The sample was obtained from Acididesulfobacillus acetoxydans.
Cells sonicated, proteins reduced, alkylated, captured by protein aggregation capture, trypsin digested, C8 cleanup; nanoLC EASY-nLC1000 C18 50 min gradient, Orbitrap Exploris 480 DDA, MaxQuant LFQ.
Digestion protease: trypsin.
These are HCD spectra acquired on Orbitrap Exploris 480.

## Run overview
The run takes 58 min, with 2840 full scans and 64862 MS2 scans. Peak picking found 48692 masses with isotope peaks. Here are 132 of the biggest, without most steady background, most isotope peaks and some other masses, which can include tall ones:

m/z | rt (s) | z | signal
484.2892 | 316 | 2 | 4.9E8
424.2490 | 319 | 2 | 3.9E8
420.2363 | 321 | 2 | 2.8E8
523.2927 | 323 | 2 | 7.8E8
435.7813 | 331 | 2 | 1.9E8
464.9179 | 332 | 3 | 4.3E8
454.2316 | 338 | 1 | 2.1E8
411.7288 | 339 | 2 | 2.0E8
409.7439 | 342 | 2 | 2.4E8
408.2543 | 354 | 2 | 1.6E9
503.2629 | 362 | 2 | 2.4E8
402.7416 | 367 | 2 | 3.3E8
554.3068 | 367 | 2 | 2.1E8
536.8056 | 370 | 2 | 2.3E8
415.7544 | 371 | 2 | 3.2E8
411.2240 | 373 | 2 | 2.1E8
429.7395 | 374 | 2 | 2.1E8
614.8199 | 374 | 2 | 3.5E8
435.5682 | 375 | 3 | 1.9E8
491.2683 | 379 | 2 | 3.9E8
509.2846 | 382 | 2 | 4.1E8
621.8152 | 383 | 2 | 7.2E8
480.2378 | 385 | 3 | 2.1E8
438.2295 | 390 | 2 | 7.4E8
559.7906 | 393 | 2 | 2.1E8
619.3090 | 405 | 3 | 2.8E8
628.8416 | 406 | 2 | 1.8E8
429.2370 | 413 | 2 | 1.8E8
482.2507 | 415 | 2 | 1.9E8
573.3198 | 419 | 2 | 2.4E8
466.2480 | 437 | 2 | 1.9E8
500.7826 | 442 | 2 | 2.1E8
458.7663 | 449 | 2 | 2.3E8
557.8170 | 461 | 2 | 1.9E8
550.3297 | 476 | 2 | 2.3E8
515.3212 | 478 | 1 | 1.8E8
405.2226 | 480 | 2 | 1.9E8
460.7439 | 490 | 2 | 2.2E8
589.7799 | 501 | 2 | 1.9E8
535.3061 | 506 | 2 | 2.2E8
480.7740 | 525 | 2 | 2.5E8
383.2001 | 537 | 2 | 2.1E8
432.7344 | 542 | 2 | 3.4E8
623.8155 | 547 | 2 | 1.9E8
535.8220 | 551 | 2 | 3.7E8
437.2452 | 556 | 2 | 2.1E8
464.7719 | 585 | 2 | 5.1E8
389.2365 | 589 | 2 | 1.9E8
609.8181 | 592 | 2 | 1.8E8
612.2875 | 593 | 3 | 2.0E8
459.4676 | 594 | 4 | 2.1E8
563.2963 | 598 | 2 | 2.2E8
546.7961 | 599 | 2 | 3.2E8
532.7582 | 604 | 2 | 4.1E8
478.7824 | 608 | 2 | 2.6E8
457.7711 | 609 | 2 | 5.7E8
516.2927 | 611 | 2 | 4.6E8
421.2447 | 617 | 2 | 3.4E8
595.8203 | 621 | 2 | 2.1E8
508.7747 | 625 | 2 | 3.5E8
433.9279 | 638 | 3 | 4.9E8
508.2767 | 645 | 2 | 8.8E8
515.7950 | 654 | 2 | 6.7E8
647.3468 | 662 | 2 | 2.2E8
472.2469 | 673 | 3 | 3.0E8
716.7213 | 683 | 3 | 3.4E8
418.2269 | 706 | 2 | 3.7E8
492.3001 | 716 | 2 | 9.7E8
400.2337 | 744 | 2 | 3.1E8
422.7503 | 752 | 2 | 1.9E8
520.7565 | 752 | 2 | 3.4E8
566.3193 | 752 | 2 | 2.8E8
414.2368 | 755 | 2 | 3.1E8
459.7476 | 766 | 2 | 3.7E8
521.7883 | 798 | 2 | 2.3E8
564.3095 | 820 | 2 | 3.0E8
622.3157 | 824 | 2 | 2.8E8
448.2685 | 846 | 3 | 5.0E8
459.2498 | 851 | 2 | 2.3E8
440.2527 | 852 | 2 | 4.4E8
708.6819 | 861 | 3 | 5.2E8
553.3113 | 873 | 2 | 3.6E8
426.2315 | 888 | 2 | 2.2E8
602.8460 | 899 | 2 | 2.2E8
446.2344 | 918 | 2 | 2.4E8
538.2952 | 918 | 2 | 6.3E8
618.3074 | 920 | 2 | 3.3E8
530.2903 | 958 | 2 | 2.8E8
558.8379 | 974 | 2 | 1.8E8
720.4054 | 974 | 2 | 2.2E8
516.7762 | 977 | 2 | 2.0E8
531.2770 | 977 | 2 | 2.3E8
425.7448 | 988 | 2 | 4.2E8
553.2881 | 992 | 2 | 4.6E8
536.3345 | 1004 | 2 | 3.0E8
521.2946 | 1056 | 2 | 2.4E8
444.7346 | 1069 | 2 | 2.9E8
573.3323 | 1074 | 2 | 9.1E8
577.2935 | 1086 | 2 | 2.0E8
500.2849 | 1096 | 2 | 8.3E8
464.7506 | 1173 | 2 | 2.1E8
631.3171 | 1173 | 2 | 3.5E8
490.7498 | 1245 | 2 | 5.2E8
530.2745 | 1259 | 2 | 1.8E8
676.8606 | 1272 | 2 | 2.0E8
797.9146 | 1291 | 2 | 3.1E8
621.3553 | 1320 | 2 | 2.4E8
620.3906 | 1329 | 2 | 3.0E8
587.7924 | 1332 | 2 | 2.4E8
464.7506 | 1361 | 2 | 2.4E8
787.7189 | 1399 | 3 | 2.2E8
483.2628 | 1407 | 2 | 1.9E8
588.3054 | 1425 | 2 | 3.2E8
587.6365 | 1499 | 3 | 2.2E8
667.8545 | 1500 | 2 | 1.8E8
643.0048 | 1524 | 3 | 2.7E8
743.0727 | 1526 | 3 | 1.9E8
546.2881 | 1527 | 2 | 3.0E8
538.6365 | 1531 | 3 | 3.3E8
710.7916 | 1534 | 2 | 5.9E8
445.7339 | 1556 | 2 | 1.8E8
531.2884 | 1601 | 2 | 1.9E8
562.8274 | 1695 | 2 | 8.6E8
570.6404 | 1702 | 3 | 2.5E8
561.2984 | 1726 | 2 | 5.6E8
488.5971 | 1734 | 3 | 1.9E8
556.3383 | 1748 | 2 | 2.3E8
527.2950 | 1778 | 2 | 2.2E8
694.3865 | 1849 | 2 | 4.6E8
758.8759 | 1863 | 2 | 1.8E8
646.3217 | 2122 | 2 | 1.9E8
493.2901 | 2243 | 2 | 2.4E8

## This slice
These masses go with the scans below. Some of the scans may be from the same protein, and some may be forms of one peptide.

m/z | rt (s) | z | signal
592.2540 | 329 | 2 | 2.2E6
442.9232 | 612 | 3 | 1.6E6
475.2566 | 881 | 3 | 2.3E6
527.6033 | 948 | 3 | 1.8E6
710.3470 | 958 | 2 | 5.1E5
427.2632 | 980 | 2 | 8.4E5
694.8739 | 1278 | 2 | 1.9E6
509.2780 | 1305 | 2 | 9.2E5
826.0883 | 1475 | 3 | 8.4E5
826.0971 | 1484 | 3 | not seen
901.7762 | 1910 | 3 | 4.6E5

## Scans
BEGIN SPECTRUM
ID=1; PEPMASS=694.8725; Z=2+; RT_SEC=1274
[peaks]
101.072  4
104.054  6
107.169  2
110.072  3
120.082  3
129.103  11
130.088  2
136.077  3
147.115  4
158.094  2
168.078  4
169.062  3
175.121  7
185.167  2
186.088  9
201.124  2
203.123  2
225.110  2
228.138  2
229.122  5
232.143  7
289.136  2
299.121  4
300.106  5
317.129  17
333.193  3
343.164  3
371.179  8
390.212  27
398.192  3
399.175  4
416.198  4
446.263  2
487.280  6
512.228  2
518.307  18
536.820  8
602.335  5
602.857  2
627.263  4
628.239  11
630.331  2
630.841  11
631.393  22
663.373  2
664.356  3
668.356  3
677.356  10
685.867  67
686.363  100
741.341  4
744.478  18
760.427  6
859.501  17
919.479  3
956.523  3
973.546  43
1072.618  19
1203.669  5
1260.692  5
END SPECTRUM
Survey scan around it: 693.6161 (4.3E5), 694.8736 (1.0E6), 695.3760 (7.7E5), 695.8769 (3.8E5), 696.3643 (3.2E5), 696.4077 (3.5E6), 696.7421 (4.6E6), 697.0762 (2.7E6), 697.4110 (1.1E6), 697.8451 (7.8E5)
Sequence: QGMVNDILKGTGR
Probability correct: 0.99
Protein: Oligopeptide-binding protein AppA (DEACI_0156, A0A8S0X2W0)
Peak labels: a1 101.072; imm M 104.054; a2 158.094; b2-H2O 168.078; b2-NH3 169.062; y1 175.121; b2 186.088; internal-DI-CO 201.124; internal-DI 229.122; y2 232.143; a3 289.136; b3-H2O 299.121; b3-NH3 300.106; b3 317.129; y3 333.193; internal-NDI 343.164; y4 390.212; b4-H2O 398.192; b4-NH3 399.175; b4 416.198; y9++ 487.280; b5-H2O 512.228; y5 518.307; y10++ 536.820; y11++ 602.335; b6-H2O 627.263; b6-NH3 628.239; y12++ 630.841; y6 631.393; p-H2O++ 685.867; p-NH3++ 686.363; b7-NH3 741.341; y7 744.478; y8 859.501; y9-NH3 956.523; y9 973.546; y10 1072.618; y11 1203.669; y12 1260.692

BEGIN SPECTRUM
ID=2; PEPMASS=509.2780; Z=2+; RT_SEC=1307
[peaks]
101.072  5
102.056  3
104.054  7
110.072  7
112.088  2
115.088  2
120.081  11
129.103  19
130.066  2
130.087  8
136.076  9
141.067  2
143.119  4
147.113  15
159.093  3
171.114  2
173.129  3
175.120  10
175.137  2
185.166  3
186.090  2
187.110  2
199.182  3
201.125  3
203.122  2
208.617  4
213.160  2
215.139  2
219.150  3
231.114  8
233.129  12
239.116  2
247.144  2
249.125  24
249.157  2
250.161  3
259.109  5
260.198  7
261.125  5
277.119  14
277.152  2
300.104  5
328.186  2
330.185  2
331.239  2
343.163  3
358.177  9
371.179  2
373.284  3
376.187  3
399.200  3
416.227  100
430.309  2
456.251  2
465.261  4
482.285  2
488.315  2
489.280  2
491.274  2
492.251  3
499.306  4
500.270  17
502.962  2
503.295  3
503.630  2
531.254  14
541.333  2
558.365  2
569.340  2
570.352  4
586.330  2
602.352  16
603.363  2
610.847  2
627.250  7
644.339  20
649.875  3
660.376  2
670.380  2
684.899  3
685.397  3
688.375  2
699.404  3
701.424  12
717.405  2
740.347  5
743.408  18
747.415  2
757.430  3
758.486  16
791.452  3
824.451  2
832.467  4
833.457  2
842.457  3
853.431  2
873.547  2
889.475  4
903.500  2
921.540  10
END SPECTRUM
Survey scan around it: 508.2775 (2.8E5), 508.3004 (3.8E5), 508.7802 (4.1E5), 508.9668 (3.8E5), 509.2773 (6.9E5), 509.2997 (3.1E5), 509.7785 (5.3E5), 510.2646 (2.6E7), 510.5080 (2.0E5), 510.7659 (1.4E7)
Against scan 1, this peptide measures about 371.19 Da lighter. The peaks in common include that scan's b2. Moved by the same mass: that scan's y5 to 147.113 (y1 here), y6 to 260.198 (y2 here), y7 to 373.284 (y3 here), y8 to 488.315 (y4 here), y9 to 602.352 (y5 here).
Sequence: QGMVNDILK
Probability correct: 0.99
Protein: Oligopeptide-binding protein AppA (DEACI_0156, A0A8S0X2W0)
Peak labels: a1 101.072; imm M 104.054; y1-H2O 129.103; y1-NH3 130.087; y1 147.113; b2 186.090; y2 260.198; b3-NH3 300.104; internal-NDI 343.163; y3 373.284; internal-NDIL 456.251; y4 488.315; p-H2O++ 500.270; y5 602.352; b6-H2O 627.250; y6 701.424; b7-H2O 740.347; y7 832.467; b8-H2O 853.431; y8 889.475
Likely co-fragmented peptide: EFVLDPGSR [z=2] - y1 175.120; b2 277.119; b3 376.187; y4 416.227; y5 531.254; y6 644.339; y7 743.408

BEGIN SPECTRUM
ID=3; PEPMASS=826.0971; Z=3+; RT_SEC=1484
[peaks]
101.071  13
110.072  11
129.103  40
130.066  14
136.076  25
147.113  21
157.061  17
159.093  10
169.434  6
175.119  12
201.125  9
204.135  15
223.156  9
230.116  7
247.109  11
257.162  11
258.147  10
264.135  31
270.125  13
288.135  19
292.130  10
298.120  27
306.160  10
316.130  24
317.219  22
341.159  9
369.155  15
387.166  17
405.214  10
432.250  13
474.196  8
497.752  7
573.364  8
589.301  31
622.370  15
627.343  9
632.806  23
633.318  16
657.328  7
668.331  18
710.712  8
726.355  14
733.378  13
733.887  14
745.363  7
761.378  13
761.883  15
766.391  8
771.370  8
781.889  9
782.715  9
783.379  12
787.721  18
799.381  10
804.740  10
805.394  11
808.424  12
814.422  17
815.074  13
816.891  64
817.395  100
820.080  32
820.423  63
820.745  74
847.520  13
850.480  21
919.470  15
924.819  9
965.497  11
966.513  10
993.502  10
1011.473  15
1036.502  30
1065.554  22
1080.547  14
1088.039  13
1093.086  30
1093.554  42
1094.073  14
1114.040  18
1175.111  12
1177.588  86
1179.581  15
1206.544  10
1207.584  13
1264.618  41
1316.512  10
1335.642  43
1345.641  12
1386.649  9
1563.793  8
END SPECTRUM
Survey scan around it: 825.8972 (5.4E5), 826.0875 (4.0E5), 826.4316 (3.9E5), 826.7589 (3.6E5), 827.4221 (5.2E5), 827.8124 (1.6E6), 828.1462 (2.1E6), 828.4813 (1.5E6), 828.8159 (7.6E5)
Sequence: QYLSFTRDPDYWGPKPHIQK
Probability correct: 0.90
Protein: Oligopeptide-binding protein AppA (DEACI_0156, A0A8S0X2W0)
Peak labels: a1 101.071; imm H 110.072; y1-H2O 129.103; imm Y 136.076; y1 147.113; imm W 159.093; y2-H2O 257.162; y2-NH3 258.147; a2 264.135; b2 292.130; internal-WGP 341.159; b3 405.214; y5 622.370; y10++ 627.343; y12++ 733.378; y13-H2O++ 781.889; p-H2O+++ 820.080; p-NH3+++ 820.423; y7 847.520; y15++ 919.470; b8 1011.473; b10-NH3 1206.544; b11 1386.649
Likely co-fragmented peptide: EWASPDDYRVDLGK [z=2] - y2 204.135; b2 316.130; y3 317.219; b3 387.166; y4 432.250; b4 474.196; y7 850.480; y10 1177.588; y11 1264.618

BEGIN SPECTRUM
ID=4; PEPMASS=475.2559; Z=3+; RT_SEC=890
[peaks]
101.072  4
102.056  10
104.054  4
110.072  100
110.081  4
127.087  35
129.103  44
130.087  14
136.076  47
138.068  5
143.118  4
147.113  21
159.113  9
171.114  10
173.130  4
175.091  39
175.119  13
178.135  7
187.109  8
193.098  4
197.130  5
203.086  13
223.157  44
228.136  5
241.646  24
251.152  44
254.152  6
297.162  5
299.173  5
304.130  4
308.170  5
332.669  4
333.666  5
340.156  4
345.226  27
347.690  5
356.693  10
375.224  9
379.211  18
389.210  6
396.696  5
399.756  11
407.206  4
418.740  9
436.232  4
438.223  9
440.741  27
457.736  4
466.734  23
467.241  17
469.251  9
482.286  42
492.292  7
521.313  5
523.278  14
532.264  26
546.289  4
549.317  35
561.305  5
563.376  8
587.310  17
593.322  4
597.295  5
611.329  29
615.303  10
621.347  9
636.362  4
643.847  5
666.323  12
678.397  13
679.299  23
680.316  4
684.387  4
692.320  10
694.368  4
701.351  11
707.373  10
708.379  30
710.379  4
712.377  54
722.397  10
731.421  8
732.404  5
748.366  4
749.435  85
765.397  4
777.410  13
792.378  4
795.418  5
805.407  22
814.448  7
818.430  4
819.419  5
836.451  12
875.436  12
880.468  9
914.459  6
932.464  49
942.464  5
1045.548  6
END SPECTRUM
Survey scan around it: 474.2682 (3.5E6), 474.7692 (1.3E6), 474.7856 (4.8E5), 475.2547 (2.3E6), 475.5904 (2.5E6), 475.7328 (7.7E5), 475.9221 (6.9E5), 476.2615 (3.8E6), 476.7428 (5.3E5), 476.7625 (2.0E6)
Sequence: HLGAIGYTEHGLR
Probability correct: 0.99
Protein: HD/PDEase domain protein (DEACI_2357, A0A8S0X5I9)
Peak labels: imm E 102.056; imm H 110.072; imm Y 136.076; internal-LG-CO 143.118; internal-LG 171.114; y1 175.119; a2 223.157; y4++ 241.646; b2 251.152; y5-H2O++ 297.162; internal-GAIG 299.173; b3 308.170; y3 345.226; b7-H2O++ 347.690; b7++ 356.693; b4 379.211; y7++ 438.223; y8-H2O++ 457.736; y8++ 466.734; p-H2O+++ 469.251; y4 482.286; b5 492.292; y9++ 523.278; b6 549.317; y11++ 587.310; y5-H2O 593.322; y5 611.329; y12++ 643.847; a7 684.387; b7-H2O 694.368; b7 712.377; b8-H2O 795.418; y7 875.436; y8-H2O 914.459; y8 932.464; b9 942.464; y9 1045.548

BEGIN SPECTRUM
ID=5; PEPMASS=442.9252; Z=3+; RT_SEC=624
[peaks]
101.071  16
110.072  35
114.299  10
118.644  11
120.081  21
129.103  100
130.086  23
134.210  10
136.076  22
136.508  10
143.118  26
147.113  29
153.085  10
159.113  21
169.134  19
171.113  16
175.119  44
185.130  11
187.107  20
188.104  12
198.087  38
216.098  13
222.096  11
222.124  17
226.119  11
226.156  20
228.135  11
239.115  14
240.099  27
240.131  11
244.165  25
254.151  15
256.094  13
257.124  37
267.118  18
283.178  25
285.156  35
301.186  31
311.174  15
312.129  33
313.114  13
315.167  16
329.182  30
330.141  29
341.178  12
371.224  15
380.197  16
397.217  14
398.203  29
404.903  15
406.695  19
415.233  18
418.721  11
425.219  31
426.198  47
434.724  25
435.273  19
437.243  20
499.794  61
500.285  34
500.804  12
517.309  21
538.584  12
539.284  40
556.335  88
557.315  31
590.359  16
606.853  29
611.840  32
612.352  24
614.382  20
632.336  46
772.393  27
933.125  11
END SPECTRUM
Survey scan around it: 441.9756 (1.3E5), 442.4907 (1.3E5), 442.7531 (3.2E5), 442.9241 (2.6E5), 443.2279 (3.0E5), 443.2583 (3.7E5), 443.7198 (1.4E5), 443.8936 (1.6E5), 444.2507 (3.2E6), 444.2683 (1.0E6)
Sequence: NTLEKLERPAR
Probability correct: 0.99
Protein: HD/PDEase domain protein (DEACI_2357, A0A8S0X5I9)
Peak labels: y1 175.119; a2 188.104; b2-H2O 198.087; b2 216.098; a3 301.186; b3-H2O 311.174; b3 329.182; y6++ 371.224; y7++ 435.273; p-NH3+++ 437.243; y8++ 499.794; y9++ 556.335; y10++ 606.853

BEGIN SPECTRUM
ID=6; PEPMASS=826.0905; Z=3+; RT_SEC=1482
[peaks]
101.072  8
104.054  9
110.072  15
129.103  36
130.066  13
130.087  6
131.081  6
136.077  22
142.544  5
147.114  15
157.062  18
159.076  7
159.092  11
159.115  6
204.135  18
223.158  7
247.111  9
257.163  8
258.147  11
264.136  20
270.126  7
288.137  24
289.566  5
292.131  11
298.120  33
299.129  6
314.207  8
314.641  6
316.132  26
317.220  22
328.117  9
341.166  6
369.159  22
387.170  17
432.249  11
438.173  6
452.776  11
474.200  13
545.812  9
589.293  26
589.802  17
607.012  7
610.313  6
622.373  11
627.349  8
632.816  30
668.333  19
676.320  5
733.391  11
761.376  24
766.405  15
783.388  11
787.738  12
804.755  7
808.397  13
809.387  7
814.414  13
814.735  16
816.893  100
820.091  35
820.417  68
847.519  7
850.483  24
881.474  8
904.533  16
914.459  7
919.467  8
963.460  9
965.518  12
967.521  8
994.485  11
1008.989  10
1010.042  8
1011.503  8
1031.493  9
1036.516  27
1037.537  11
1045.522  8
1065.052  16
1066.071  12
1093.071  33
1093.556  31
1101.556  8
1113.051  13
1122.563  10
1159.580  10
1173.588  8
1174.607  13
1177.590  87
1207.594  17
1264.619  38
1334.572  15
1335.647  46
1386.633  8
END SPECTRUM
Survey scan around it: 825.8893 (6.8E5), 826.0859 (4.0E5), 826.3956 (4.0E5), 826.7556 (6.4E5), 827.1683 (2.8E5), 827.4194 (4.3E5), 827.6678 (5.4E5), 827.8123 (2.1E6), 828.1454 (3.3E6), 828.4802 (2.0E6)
The same precursor as scan 3 and at about the same time. The peaks in common include scan 3's b2, b11, y1, y5, y7, y10++, y12++ and y15++.
Sequence: QYLSFTRDPDYWGPKPHIQK
Probability correct: 0.99
Protein: Oligopeptide-binding protein AppA (DEACI_0156, A0A8S0X2W0)
Peak labels: a1 101.072; imm H 110.072; y1-H2O 129.103; y1-NH3 130.087; imm Y 136.077; y1 147.114; imm W 159.092; y2-H2O 257.163; y2-NH3 258.147; a2 264.136; b2 292.131; internal-DPD 328.117; internal-WGP 341.166; y8++ 452.776; y9++ 545.812; y5 622.373; y10++ 627.349; y12++ 733.391; p-H2O+++ 820.091; p-NH3+++ 820.417; y7 847.519; y8 904.533; y15++ 919.467; b8-NH3 994.485; b8 1011.503; y17++ 1036.516; y18++ 1093.071; b18++ 1101.556; y19++ 1174.607; b11 1386.633
Likely co-fragmented peptide: EWASPDDYRVDLGK [z=2] - y2 204.135; b2 316.132; y3 317.220; b3 387.170; y4 432.249; b4 474.200; y7 850.483; y8 965.518; y10 1177.590; y11 1264.619; b11 1334.572

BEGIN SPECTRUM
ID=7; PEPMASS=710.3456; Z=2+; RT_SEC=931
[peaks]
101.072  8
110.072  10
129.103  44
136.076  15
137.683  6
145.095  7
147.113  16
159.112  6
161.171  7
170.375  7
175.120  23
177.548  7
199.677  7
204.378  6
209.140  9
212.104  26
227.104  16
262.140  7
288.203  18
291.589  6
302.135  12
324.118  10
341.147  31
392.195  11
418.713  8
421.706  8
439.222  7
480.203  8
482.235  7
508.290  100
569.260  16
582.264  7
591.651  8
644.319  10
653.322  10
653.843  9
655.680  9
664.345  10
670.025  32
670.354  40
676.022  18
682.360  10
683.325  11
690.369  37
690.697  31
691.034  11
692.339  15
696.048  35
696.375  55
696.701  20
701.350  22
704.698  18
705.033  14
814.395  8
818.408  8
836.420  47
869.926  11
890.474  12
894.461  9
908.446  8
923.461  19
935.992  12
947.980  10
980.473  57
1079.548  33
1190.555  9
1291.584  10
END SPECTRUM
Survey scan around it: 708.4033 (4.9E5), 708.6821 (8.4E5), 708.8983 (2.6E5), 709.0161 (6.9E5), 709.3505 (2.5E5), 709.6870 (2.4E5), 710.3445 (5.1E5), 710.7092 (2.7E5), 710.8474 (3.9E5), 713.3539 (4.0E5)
Sequence: NPEVGSPGISGYDK
Probability correct: 0.99
Protein: Oligopeptide-binding protein AppA (DEACI_0156, A0A8S0X2W0)
Peak labels: y1-H2O 129.103; imm Y 136.076; y1 147.113; b2 212.104; y2 262.140; b3-NH3 324.118; b3 341.147; y8++ 418.713; y5 569.260; y13-H2O++ 644.319; y13++ 653.322; y8-H2O 818.408; y8 836.420; y9 923.461; y10 980.473; y11 1079.548

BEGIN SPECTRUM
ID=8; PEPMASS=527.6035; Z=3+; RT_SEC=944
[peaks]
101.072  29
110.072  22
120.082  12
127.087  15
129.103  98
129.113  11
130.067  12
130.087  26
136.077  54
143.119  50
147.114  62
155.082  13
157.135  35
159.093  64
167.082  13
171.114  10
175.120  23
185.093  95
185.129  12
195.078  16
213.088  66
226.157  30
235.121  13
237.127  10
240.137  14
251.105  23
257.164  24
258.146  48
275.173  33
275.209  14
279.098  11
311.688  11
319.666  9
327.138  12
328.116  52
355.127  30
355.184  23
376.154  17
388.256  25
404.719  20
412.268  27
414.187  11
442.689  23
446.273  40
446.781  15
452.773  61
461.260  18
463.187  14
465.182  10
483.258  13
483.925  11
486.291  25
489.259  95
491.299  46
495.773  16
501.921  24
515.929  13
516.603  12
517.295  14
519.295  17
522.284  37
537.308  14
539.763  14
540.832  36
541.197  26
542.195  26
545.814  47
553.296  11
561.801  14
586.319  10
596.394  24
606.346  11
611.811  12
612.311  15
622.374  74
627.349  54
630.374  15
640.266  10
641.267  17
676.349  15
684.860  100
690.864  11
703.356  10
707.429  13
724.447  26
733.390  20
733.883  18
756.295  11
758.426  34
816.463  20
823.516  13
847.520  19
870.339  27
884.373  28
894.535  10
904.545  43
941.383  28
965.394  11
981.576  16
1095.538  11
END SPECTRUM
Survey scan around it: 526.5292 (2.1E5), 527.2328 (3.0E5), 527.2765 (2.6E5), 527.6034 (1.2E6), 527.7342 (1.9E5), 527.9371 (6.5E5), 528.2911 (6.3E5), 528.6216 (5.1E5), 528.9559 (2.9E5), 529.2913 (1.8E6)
Compared with scan 6, this peptide measures about 895.46 Da lighter. Shared peaks include that scan's y1, y5, y7, y8, y8++, y9++, y10++ and y12++.
Sequence: DPDYWGPKPHIQK
Probability correct: 0.99
Protein: Oligopeptide-binding protein AppA (DEACI_0156, A0A8S0X2W0)
Peak labels: imm Q 101.072; imm H 110.072; y1-H2O 129.103; y1-NH3 130.087; imm Y 136.077; y1 147.114; imm W 159.093; a2 185.093; b2-H2O 195.078; b2 213.088; y2-H2O 257.164; y2-NH3 258.146; y2 275.173; y5++ 311.688; b3 328.116; internal-PDY 376.154; y3 388.256; y8++ 452.773; internal-DYW 465.182; y12+++ 489.259; y9-NH3++ 537.308; y9++ 545.814; y5 622.374; y10++ 627.349; y11-NH3++ 676.349; y11++ 684.860; y12++ 733.390; y7 847.520; y8 904.545

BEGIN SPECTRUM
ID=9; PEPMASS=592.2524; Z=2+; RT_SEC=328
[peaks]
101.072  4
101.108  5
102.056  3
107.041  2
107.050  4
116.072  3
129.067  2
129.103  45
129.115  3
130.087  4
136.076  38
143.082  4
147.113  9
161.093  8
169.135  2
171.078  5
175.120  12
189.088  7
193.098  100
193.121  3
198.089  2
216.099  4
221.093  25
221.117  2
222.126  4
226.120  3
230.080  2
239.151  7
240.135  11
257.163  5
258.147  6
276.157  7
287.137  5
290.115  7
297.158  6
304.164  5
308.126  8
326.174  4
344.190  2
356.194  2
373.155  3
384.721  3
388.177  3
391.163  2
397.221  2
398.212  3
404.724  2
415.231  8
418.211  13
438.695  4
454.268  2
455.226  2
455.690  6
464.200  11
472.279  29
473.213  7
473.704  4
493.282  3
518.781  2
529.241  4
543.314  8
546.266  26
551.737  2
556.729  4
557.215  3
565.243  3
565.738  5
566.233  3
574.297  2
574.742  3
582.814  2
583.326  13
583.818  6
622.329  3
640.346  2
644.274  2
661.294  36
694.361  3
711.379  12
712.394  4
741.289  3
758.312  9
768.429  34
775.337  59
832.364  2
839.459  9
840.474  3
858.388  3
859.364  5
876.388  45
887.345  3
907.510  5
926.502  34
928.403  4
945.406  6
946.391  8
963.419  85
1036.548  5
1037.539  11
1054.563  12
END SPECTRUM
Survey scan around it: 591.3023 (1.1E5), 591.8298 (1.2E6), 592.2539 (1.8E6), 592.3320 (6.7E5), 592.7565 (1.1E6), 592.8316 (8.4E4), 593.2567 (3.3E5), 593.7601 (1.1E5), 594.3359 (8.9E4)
Sequence: GYSTNDQNER
Probability correct: 0.90
Protein: Oligopeptide-binding protein AppA (DEACI_0156, A0A8S0X2W0)
Peak labels: imm Q 101.072; imm E 102.056; imm R 129.115; imm Y 136.076; internal-ST-CO 161.093; internal-ST-H2O 171.078; y1 175.120; internal-ST 189.088; a2 193.098; internal-TN-H2O 198.089; internal-TN 216.099; b2 221.093; internal-ND 230.080; y2-NH3 287.137; b3-H2O 290.115; y2 304.164; b3 308.126; y6++ 388.177; b4-H2O 391.163; y3 418.211; y7++ 438.695; y8-H2O++ 473.213; y8-NH3++ 473.704; y4-NH3 529.241; y4 546.266; y5-NH3 644.274; y5 661.294; y6-NH3 758.312; y6 775.337; y7-NH3 859.364; y7 876.388; y8-H2O 945.406; y8-NH3 946.391; y8 963.419
Likely co-fragmented peptide: KQSAPQAPVEK [z=2] - y1 147.113; b2 257.163; y2 276.157; b4 415.231; y4 472.279; y5 543.314; b6 640.346; b7 711.379; y7 768.429; b9 907.510; y9 926.502; b10 1036.548; y10 1054.563

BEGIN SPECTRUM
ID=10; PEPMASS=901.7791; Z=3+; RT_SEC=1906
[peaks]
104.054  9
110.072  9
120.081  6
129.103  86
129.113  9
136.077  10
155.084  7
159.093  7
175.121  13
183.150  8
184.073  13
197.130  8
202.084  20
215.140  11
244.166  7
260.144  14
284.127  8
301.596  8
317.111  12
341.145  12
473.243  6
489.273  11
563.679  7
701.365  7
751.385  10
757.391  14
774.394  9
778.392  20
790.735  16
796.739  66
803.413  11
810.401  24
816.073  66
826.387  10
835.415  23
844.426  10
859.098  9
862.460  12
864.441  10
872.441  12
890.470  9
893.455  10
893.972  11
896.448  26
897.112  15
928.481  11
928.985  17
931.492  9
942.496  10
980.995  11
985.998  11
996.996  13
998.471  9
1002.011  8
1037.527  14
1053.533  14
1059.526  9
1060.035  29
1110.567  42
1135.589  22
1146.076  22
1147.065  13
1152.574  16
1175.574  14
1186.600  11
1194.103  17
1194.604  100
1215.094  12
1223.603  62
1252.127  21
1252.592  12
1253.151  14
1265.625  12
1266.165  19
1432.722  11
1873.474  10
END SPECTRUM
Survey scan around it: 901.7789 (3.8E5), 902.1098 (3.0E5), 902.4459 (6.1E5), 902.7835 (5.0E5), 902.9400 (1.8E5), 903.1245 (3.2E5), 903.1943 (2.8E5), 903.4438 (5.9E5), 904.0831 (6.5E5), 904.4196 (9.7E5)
Sequence: NSDPATFDIHDRVNYAVEHSFLR
Probability correct: 0.90
Protein: HD/PDEase domain protein (DEACI_2357, A0A8S0X5I9)
Peak labels: imm H 110.072; imm F 120.081; imm R 129.113; imm Y 136.077; y1 175.121; b2-H2O 184.073; b2 202.084; b3 317.111; y13++ 803.413; y15++ 928.481; y15++ 13C 928.985; y16++ 985.998; y17++ 1059.526; y20++ 1194.103

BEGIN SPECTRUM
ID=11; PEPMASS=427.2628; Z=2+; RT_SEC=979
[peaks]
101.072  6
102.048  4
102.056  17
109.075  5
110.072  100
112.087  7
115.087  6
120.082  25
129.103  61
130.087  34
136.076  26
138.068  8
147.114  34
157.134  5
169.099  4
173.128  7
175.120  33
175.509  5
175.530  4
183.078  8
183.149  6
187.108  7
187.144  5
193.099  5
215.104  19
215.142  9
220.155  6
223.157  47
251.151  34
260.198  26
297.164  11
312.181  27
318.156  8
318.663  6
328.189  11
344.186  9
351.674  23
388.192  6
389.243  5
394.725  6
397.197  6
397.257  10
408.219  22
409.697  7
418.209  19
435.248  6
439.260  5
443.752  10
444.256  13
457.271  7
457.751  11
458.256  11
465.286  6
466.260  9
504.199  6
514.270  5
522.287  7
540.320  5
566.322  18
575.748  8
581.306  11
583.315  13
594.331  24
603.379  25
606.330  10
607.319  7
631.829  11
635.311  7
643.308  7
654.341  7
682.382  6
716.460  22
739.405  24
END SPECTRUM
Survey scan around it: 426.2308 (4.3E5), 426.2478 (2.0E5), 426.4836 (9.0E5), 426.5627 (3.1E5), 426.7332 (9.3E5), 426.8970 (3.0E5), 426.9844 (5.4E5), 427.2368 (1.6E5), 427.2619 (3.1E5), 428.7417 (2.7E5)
Sequence: HITLELK
Probability correct: 0.95
Protein: HD/PDEase domain protein (DEACI_2357, A0A8S0X5I9)
Peak labels: imm E 102.056; imm H 110.072; y1-H2O 129.103; y1-NH3 130.087; y1 147.114; a2 223.157; b2 251.151; y2 260.198; internal-TLE 344.186; y3 389.243; internal-ITLE 457.271; b4 465.286; b5 594.331; y5 603.379; y6 716.460

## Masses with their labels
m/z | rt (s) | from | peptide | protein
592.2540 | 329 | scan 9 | GYSTNDQNER | Oligopeptide-binding protein AppA (A0A8S0X2W0)
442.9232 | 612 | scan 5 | NTLEKLERPAR | HD/PDEase domain protein (A0A8S0X5I9)
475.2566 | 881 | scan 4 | HLGAIGYTEHGLR | HD/PDEase domain protein (A0A8S0X5I9)
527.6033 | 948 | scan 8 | DPDYWGPKPHIQK | Oligopeptide-binding protein AppA (A0A8S0X2W0)
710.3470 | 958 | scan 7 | NPEVGSPGISGYDK | Oligopeptide-binding protein AppA (A0A8S0X2W0)
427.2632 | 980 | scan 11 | HITLELK | HD/PDEase domain protein (A0A8S0X5I9)
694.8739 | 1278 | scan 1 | QGMVNDILKGTGR | Oligopeptide-binding protein AppA (A0A8S0X2W0)
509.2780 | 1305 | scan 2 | QGMVNDILK | Oligopeptide-binding protein AppA (A0A8S0X2W0)
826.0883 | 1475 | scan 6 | QYLSFTRDPDYWGPKPHIQK | Oligopeptide-binding protein AppA (A0A8S0X2W0)
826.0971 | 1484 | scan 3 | QYLSFTRDPDYWGPKPHIQK | Oligopeptide-binding protein AppA (A0A8S0X2W0)
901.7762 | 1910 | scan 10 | NSDPATFDIHDRVNYAVEHSFLR | HD/PDEase domain protein (A0A8S0X5I9)

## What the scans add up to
- Scans 1, 2, 3, 6, 7, 8 and 9: 6 peptides of Oligopeptide-binding protein AppA (DEACI_0156, A0A8S0X2W0). These scans cover residues 140-153, 225-244, 330-342 and 492-501 of its 562 residues.
- Scans 4, 5, 10 and 11: 4 peptides of HD/PDEase domain protein (DEACI_2357, A0A8S0X5I9). These scans cover residues 25-37, 48-58, 143-165 and 172-178 of its 221 residues.